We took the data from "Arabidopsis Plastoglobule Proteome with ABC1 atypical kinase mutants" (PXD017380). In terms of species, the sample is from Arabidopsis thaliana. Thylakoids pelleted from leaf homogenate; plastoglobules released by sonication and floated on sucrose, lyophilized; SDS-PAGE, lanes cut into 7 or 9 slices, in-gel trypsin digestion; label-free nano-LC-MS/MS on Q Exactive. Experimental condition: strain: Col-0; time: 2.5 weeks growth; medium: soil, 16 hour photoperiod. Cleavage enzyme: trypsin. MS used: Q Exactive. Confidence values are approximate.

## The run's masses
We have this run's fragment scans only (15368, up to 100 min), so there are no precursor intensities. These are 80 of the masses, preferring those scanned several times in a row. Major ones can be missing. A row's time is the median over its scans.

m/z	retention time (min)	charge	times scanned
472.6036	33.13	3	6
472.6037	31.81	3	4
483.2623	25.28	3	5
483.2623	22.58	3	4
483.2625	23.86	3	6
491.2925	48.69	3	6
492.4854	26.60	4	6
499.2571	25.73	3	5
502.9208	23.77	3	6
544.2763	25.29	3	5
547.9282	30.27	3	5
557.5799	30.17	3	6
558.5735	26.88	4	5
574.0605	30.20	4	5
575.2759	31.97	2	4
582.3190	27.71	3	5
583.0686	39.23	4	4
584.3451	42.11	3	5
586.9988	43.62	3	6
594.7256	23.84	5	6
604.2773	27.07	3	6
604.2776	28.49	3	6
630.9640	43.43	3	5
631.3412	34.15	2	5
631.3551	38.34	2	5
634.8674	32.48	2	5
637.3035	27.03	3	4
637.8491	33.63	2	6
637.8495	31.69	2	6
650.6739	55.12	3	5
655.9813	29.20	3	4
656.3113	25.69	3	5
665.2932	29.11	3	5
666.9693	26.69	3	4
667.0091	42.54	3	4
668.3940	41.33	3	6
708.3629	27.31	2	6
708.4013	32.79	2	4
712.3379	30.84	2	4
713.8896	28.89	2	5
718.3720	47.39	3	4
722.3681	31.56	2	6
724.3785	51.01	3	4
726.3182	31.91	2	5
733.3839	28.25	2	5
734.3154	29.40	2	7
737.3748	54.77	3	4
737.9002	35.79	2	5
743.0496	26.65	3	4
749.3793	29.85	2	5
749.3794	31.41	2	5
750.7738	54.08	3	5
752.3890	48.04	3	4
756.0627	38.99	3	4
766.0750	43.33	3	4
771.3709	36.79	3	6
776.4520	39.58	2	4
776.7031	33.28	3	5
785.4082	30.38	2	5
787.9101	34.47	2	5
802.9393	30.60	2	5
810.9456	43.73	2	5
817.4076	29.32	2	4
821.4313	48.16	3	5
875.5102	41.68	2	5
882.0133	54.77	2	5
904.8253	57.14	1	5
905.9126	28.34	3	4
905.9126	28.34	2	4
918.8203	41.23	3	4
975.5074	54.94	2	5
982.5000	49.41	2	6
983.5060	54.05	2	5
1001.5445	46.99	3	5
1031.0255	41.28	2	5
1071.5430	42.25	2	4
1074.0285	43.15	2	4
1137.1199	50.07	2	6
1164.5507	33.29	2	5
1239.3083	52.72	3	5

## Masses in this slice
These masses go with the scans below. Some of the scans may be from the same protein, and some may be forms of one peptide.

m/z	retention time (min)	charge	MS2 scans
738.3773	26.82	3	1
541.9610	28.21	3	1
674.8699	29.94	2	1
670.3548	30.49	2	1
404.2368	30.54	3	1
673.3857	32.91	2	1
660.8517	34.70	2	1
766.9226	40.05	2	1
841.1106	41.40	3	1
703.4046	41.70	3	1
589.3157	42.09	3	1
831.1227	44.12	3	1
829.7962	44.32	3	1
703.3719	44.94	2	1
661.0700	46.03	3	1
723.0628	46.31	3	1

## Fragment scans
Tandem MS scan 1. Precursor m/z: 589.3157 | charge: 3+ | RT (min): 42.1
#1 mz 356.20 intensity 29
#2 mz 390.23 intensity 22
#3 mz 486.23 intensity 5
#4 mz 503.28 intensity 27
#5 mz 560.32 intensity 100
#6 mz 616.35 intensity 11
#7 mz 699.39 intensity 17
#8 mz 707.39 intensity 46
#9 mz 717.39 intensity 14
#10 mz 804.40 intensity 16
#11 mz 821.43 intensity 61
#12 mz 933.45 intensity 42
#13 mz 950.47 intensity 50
Marked peaks: y5 560.32; y6 707.39; y7 821.43; y8 950.47; b3 356.20; b5 616.35; b6 717.39; y7-NH3 804.40; y8-NH3 933.45; b4-NH3 486.23; b6-H2O 699.39
Top candidate: NQIFITVENFGLNTR 0.99
Protein: NAD(P)H-quinone oxidoreductase subunit 5, chloroplastic (ndhF, P56752)

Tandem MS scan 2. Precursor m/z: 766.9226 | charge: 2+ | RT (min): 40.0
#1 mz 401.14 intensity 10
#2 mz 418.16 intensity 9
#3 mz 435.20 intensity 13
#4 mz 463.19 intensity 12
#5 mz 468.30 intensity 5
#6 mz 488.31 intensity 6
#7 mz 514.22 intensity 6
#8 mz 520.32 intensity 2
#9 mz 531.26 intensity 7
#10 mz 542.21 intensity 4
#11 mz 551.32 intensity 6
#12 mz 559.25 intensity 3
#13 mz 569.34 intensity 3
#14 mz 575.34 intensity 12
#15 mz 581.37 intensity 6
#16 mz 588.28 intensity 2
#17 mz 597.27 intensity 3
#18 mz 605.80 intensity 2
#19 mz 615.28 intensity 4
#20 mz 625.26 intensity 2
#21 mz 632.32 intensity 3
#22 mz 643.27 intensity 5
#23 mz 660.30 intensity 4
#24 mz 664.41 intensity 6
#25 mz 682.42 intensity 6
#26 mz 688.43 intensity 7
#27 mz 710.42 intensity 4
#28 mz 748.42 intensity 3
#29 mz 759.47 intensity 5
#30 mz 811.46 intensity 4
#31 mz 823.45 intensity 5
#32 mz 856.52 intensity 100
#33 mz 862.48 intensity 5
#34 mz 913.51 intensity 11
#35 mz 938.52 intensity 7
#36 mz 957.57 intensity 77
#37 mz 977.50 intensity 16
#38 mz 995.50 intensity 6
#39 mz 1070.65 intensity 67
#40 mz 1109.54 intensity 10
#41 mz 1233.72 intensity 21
Marked peaks: y4 488.31; y5 575.34; y6 688.43; y7 759.47; y8 856.52; y9 957.57; y10 1070.65; y11 1233.72; b4 463.19; b6-NH3 660.30; internal-PALSVL 581.37
Top candidate: ANNYLTPALSVLEK 0.99
Protein: Protein HIGH CHLOROPHYLL FLUORESCENCE PHENOTYPE 173, chloroplastic (HCF173, Q8W4D6)

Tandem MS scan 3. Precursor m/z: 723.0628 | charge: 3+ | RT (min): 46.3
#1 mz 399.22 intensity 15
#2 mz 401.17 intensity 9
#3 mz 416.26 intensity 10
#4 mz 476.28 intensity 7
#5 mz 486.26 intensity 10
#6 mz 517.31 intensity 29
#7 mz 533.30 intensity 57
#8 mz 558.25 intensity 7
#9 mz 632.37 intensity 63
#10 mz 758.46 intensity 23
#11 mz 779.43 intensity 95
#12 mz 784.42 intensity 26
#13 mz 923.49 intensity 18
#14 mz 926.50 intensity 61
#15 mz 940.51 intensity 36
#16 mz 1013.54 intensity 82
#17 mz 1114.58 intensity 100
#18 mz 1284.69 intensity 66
Marked peaks: y4 476.28; y5 533.30; y6 632.37; y7 779.43; y8 926.50; y9 1013.54; y10 1114.58; y12 1284.69; b4 399.22; b8 784.42; b10 940.51; b10-NH3 923.49
Top candidate: IIDGITNGVGITSFFVGEVTK 0.99
Protein: NAD(P)H-quinone oxidoreductase subunit 5, chloroplastic (ndhF, P56752)

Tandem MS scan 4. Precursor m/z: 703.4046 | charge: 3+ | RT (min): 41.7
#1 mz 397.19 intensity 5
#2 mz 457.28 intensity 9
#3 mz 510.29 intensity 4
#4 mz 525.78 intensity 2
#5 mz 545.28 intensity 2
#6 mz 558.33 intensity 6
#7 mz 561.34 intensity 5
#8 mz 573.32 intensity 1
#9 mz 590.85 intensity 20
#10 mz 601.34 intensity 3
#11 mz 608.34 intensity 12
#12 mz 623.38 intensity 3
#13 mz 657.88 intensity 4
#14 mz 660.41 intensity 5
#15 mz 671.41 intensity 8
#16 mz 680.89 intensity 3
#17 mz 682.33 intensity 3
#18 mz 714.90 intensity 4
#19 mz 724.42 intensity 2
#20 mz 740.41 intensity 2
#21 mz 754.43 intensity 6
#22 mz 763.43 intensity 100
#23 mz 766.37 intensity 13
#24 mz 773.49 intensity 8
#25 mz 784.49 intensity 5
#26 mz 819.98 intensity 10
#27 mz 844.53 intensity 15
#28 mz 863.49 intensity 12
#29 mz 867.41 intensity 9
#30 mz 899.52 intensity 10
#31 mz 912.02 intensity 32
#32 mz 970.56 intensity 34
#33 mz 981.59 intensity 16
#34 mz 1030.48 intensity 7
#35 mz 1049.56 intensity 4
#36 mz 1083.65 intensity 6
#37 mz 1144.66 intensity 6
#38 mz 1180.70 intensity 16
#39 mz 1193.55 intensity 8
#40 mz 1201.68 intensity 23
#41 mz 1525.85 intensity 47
Marked peaks: y5 561.34; y6 660.41; y7 773.49; y8 844.53; y9 981.59; y10 1144.66; y11 1201.68; y11²⁺ 601.34; y12²⁺ 657.88; y13²⁺ 714.90; y14 1525.85; y14²⁺ 763.43; y15²⁺ 819.98; y16²⁺ 863.49; y17²⁺ 912.02; y4-NH3 457.28; y14-H2O²⁺ 754.43; internal-PNLGYH 682.33
Top candidate: SVVPSIPNLGYHALVSSLVR 0.99
Protein: Pentatricopeptide repeat-containing protein At1g02150 (At1g02150, Q8LPS6)
Further peaks fit a co-eluting peptide: LLPIADIITPNVK [z=2] - b6 623.38; y6 671.41; y7 784.49; y8 899.52; y9 970.56; y10 1083.65; y11 1180.70

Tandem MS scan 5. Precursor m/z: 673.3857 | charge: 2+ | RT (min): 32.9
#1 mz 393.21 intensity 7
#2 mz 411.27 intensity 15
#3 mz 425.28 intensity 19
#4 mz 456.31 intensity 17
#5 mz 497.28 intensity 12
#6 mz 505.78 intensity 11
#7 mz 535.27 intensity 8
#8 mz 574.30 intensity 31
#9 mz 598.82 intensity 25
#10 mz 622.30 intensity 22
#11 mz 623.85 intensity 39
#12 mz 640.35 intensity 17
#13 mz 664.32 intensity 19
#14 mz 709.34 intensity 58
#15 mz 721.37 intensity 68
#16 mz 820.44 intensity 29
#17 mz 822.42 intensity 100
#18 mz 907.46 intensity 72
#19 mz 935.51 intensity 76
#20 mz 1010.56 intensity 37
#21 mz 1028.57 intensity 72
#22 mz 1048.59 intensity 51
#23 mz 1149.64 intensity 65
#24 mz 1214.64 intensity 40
Marked peaks: y5 535.27; y6 622.30; y7 709.34; y8 822.42; y9 935.51; y10 1048.59; y11 1149.64; y12²⁺ 623.85; b4 411.27; internal-PTLI 425.28
Top candidate: VPTLILSSSETAK 0.99
Protein: Cytochrome P450 71B26 (CYP71B26, Q9LTL0)

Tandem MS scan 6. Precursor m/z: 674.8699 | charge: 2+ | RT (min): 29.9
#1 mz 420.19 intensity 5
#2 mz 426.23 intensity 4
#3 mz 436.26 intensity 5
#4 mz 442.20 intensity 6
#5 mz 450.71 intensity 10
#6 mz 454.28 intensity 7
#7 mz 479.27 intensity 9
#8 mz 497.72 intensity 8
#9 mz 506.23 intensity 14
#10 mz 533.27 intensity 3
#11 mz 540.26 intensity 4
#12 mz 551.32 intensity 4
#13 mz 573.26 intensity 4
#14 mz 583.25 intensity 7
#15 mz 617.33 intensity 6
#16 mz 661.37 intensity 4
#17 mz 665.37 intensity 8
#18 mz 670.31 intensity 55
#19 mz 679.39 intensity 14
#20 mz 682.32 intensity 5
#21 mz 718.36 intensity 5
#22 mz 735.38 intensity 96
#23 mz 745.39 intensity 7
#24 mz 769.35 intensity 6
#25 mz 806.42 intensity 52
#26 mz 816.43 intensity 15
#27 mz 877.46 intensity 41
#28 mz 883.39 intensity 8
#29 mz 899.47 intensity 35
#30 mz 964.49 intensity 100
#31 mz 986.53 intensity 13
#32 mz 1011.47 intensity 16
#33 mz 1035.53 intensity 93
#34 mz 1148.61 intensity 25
Marked peaks: y6 735.38; y7 806.42; y8 877.46; y9 964.49; y10 1035.53; y11 1148.61; y6-NH3 718.36
Top candidate: VTIASAAPSNVYR 0.99
Protein: Pentatricopeptide repeat (PPR) superfamily protein (AXX17_At1g57940, A0A178WJJ1)

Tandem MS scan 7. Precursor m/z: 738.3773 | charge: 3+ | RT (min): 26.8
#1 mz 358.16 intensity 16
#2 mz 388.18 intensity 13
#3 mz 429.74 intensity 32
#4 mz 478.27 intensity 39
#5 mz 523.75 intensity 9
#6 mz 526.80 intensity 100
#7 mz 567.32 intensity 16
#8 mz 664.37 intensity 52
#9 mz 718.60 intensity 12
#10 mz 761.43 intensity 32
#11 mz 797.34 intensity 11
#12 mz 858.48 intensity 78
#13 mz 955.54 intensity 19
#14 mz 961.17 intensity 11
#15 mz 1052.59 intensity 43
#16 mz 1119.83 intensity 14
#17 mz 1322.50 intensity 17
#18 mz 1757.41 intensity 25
Marked peaks: y5 567.32; y6 664.37; y7 761.43; y8 858.48; y8²⁺ 429.74; y9 955.54; y9²⁺ 478.27; y10 1052.59; y10²⁺ 526.80; b4 388.18
Top candidate: STQAASTSTTPQPPPPPPPPEK 0.90
Protein: NADH dehydrogenase [ubiquinone] flavoprotein 1, mitochondrial (At5g08530, Q9FNN5)

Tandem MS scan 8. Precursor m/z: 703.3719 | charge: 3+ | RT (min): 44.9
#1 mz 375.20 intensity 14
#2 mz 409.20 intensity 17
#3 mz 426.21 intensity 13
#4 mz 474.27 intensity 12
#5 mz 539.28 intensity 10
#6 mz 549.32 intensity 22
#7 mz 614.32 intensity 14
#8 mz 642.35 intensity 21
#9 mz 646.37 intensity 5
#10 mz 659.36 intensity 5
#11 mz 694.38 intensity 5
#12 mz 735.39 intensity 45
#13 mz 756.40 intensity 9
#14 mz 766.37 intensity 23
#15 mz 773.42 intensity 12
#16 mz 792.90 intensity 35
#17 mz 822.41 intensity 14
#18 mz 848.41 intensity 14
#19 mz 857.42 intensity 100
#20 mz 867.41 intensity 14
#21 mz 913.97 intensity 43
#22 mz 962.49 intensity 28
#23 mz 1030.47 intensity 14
Marked peaks: y9²⁺ 549.32; y12²⁺ 735.39; y13²⁺ 792.90; y14²⁺ 857.42; y15²⁺ 913.97; y16²⁺ 962.49; y14-H2O²⁺ 848.41
Top candidate: LAPIEDWADLWRPELAGR 0.90
Protein: Uncharacterized protein T8E3.6 (T8E3.6, Q9C868)

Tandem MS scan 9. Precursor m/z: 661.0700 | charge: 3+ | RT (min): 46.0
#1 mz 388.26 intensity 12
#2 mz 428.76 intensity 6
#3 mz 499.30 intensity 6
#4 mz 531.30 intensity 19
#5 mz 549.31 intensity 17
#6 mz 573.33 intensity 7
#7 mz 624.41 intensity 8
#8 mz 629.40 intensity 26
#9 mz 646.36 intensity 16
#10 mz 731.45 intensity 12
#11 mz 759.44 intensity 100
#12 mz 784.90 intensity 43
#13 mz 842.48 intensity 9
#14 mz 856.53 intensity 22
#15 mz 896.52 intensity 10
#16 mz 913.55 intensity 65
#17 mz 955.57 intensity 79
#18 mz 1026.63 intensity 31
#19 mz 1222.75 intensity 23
Marked peaks: y5 629.40; y7 856.53; y8 913.55; y9 1026.63; y11 1222.75; b6 549.31; b7 646.36; b8 759.44; b10 955.57; y8-NH3 896.52; b6-H2O 531.30; a8 731.45
Top candidate: LPPGPSPLPVIGNLLQLQK 0.90
Protein: Cytochrome P450 83A1 (CYP83A1, P48421)

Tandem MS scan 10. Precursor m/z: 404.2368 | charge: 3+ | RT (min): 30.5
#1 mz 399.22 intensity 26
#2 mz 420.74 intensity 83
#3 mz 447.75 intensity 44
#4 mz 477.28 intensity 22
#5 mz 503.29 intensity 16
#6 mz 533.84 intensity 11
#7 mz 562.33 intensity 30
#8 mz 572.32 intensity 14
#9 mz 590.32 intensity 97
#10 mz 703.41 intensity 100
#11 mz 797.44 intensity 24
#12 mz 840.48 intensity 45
Marked peaks: y4 503.29; y5 590.32; y6 703.41; y7 840.48; y7²⁺ 420.74; y8²⁺ 477.28; y10²⁺ 562.33; y5-H2O 572.32
Top candidate: SGLLHISNITR 0.99
Protein: Protein PIGMENT DEFECTIVE 338, chloroplastic (PDE338, Q9M9H4)

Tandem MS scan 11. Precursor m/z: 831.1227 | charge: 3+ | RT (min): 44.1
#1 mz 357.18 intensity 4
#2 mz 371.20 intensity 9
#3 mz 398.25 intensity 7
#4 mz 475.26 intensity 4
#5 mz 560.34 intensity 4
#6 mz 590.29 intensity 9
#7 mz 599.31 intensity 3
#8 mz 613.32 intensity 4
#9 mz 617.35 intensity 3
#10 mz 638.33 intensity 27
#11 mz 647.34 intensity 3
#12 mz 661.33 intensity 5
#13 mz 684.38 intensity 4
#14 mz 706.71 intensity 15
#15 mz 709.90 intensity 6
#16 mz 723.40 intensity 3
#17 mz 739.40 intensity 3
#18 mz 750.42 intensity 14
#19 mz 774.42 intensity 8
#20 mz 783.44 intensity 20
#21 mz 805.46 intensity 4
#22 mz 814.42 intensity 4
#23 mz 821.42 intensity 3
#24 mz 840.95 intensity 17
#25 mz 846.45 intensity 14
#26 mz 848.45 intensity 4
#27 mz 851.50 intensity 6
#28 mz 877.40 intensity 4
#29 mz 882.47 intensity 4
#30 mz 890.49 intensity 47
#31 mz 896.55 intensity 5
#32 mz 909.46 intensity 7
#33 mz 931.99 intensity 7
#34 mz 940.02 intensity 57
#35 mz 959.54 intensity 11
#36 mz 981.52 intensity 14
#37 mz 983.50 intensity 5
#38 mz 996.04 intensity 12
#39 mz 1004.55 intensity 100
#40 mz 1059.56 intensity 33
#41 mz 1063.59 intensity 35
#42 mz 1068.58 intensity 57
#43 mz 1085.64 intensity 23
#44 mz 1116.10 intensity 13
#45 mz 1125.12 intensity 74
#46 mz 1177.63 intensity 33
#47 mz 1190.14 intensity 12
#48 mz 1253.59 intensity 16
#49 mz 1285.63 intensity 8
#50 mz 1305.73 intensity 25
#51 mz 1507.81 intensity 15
Marked peaks: y6 560.34; y7 723.40; y8 851.50; y10 1063.59; y11 1177.63; y12 1305.73; y13²⁺ 709.90; y14²⁺ 783.44; y15²⁺ 840.95; y16²⁺ 890.49; y17²⁺ 940.02; y18²⁺ 1004.55; y19²⁺ 1068.58; y20²⁺ 1125.12; b5 613.32; y9-NH3²⁺ 475.26; y18-NH3²⁺ 996.04; y19-H2O²⁺ 1059.56; y20-H2O²⁺ 1116.10; b8-NH3 909.46; b13-H2O 1507.81
Top candidate: LELQEVVDFLKNPDKYTALGAK 0.99
Protein: ATP-dependent zinc metalloprotease FTSH 5, chloroplastic (FTSH5, Q9FH02) (or a close relative)

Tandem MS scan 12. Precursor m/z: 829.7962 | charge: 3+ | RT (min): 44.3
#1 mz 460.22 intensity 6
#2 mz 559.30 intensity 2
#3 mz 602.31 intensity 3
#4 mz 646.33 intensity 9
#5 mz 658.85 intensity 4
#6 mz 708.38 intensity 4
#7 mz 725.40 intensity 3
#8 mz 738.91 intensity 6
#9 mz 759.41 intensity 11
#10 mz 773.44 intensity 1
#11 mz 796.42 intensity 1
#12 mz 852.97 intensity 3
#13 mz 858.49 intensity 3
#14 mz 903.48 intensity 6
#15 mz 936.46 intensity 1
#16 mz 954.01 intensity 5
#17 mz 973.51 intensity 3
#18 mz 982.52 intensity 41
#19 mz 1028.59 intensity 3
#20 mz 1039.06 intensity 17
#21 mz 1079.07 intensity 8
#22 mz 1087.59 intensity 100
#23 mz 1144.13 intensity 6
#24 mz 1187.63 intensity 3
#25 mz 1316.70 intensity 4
Marked peaks: y5 460.22; y6 559.30; y7 646.33; y8 759.41; y9 858.49; y11 1028.59; y14²⁺ 738.91; y15²⁺ 796.42; y16²⁺ 852.97; y17²⁺ 903.48; y18²⁺ 954.01; y19²⁺ 982.52; y20²⁺ 1039.06; y21²⁺ 1087.59; y22²⁺ 1144.13; y23²⁺ 1187.63; y19-H2O²⁺ 973.51; y21-NH3²⁺ 1079.07
Top candidate: LSLPLGTTLDRYEGLVLSVGGNGR 0.99
Protein: Protein HIGH CHLOROPHYLL FLUORESCENCE PHENOTYPE 173, chloroplastic (HCF173, Q8W4D6)

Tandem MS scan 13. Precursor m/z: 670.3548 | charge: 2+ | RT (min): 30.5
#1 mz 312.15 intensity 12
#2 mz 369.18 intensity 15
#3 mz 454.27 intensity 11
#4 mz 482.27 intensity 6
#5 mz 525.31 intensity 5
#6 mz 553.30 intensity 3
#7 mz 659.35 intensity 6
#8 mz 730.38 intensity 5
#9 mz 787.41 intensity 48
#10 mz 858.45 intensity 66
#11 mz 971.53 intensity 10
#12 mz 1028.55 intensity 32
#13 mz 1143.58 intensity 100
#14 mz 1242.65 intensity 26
Marked peaks: y5 659.35; y6 730.38; y7 787.41; y8 858.45; y9 971.53; y10 1028.55; y11 1143.58; y12 1242.65; b3 312.15; b4 369.18; b6 553.30; a6 525.31
Top candidate: PVDGLAGAQQDLR 0.99
Protein: Protein HIGH CHLOROPHYLL FLUORESCENCE PHENOTYPE 173, chloroplastic (HCF173, Q8W4D6)

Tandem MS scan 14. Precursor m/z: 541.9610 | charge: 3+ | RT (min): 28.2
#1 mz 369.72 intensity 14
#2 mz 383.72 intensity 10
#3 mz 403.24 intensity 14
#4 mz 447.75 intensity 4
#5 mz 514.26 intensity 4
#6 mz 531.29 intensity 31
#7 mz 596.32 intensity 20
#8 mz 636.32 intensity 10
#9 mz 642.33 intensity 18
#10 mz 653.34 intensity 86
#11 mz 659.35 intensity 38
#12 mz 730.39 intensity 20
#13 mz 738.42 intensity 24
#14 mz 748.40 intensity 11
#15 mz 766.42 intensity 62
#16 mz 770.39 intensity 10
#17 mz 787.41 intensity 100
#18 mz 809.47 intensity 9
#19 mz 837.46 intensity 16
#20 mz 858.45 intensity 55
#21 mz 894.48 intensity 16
Compared with scan 13, the neutral mass is about 284.17 Da heavier. Shared peaks include that scan's y5, y6, y7 and y8. Shifted by that mass: that scan's b3 to 596.32 (b5 here), b4 to 653.34 (b6 here), b6 to 837.46 (b8 here).
Marked peaks: y4 531.29; y5 659.35; y6 730.39; y7 787.41; y8 858.45; y14²⁺ 748.40; b5 596.32; b6 653.34; b7 766.42; b7²⁺ 383.72; b8 837.46; b9 894.48; b9²⁺ 447.75; y4-NH3 514.26; y5-NH3 642.33; y7-NH3 770.39; b6-NH3 636.32; a8 809.47
Top candidate: QRPVDGLAGAQQDLR 0.99
Protein: Protein HIGH CHLOROPHYLL FLUORESCENCE PHENOTYPE 173, chloroplastic (HCF173, Q8W4D6)

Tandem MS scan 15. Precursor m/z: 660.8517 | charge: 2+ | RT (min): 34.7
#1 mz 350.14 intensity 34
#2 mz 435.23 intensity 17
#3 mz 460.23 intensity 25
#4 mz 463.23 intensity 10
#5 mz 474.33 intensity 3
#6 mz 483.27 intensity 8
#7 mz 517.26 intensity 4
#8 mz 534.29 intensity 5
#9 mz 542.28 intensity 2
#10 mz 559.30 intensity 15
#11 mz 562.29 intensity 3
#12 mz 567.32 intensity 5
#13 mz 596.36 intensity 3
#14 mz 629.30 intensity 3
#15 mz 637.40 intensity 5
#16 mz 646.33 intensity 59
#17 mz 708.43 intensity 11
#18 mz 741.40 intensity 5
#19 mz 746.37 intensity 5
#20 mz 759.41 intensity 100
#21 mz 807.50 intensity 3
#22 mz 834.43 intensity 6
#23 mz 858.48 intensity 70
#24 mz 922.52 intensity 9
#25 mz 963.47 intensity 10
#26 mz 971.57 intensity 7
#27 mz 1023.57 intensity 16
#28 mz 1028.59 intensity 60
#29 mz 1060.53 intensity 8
Relative to scan 12, the neutral mass is about 1166.68 Da lighter. Shared peaks include scan 12's y5, y6, y7, y8, y9 and y11.
Marked peaks: y5 460.23; y6 559.30; y7 646.33; y8 759.41; y9 858.48; y10 971.57; y11 1028.59; b3 350.14; b5 562.29; y7-NH3 629.30; y8-H2O 741.40; a5 534.29
Top candidate: YEGLVLSVGGNGR 0.99
Protein: Protein HIGH CHLOROPHYLL FLUORESCENCE PHENOTYPE 173, chloroplastic (HCF173, Q8W4D6)
Further peaks fit a co-eluting peptide: VAQTDVAYTLIK [z=2] - y4 474.33; y5 637.40; y6 708.43; y7 807.50; y8 922.52; y9 1023.57

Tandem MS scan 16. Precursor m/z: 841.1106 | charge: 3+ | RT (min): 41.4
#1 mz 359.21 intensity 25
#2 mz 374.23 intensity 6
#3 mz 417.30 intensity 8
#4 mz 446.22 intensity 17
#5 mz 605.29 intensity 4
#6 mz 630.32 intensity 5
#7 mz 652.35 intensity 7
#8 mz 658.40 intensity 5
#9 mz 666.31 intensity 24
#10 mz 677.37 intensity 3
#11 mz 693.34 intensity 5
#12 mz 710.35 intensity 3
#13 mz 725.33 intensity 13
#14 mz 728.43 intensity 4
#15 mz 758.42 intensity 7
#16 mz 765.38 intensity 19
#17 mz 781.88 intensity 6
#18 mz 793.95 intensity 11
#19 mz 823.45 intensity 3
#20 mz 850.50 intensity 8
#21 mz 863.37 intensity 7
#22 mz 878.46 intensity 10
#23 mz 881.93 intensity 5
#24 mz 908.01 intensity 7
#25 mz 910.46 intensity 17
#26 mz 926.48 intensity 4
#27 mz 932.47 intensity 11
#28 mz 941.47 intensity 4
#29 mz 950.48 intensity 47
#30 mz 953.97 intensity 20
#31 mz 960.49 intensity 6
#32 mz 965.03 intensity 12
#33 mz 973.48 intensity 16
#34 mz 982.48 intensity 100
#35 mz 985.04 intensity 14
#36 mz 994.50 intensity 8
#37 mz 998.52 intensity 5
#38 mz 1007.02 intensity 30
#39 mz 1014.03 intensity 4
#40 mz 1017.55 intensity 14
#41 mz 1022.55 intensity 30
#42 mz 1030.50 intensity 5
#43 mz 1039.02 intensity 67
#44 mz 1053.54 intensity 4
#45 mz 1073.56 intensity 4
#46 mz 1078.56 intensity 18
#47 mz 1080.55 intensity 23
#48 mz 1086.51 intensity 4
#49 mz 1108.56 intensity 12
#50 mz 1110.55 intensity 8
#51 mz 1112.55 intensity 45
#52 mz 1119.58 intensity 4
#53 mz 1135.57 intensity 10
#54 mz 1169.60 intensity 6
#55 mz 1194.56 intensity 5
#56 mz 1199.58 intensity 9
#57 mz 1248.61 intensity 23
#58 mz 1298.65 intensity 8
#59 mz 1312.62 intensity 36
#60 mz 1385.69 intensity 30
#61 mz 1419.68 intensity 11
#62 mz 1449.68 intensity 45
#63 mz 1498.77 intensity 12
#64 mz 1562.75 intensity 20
Marked peaks: y4 446.22; y6 666.31; y7 765.38; y8 878.46; y10 1078.56; y12 1312.62; y13 1449.68; y13²⁺ 725.33; y14 1562.75; y14²⁺ 781.88; y16²⁺ 881.93; y17²⁺ 910.46; y18²⁺ 953.97; y19²⁺ 982.48; y20²⁺ 1039.02; y21²⁺ 1112.55; y9-NH3 932.47; y12-CH4SO 1248.61; y13-CH4SO²⁺ 693.34; y19-CH4SO²⁺ 950.48; y19-H2O²⁺ 973.48; y20-CH4SO²⁺ 1007.02; y20-NH3²⁺ 1030.50; y21-CH4SO²⁺ 1080.55
Top candidate: ALLFLGSGSIIHSM[Oxidation]EAIVGYSPDK 0.99
Protein: NAD(P)H-quinone oxidoreductase subunit 5, chloroplastic (ndhF, P56752)

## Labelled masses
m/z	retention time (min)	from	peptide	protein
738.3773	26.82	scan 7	STQAASTSTTPQPPPPPPPPEK	At5g08530
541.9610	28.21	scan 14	QRPVDGLAGAQQDLR	HCF173
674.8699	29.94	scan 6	VTIASAAPSNVYR	Pentatricopeptide repeat (PPR) superfamily protein (A0A178WJJ1)
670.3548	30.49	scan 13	PVDGLAGAQQDLR	HCF173
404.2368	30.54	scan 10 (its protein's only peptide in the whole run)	SGLLHISNITR	PDE338 (rests on one peptide)
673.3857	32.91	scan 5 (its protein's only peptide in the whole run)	VPTLILSSSETAK	CYP71B26 (rests on one peptide)
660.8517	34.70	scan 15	YEGLVLSVGGNGR	HCF173
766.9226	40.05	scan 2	ANNYLTPALSVLEK	HCF173
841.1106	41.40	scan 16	ALLFLGSGSIIHSM[Oxidation]EAIVGYSPDK	ndhF
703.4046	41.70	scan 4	SVVPSIPNLGYHALVSSLVR	At1g02150
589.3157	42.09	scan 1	NQIFITVENFGLNTR	ndhF
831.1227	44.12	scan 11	LELQEVVDFLKNPDKYTALGAK	FTSH5 (or a close relative)
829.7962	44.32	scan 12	LSLPLGTTLDRYEGLVLSVGGNGR	HCF173
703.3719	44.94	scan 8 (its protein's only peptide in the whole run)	LAPIEDWADLWRPELAGR	T8E3.6 (rests on one peptide)
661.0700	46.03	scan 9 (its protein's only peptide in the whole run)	LPPGPSPLPVIGNLLQLQK	CYP83A1 (rests on one peptide)
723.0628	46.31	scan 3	IIDGITNGVGITSFFVGEVTK	ndhF

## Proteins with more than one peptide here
- Scans 1, 3 and 16: 3 peptides of NAD(P)H-quinone oxidoreductase subunit 5, chloroplastic (ndhF, P56752). These scans cover residues 354-377, 521-535 and 693-713 of its 746 residues.
- Scans 2, 12, 13, 14 and 15: 5 peptides of Protein HIGH CHLOROPHYLL FLUORESCENCE PHENOTYPE 173, chloroplastic (HCF173, Q8W4D6). These scans cover residues 345-368, 435-449 and 583-596 of its 598 residues.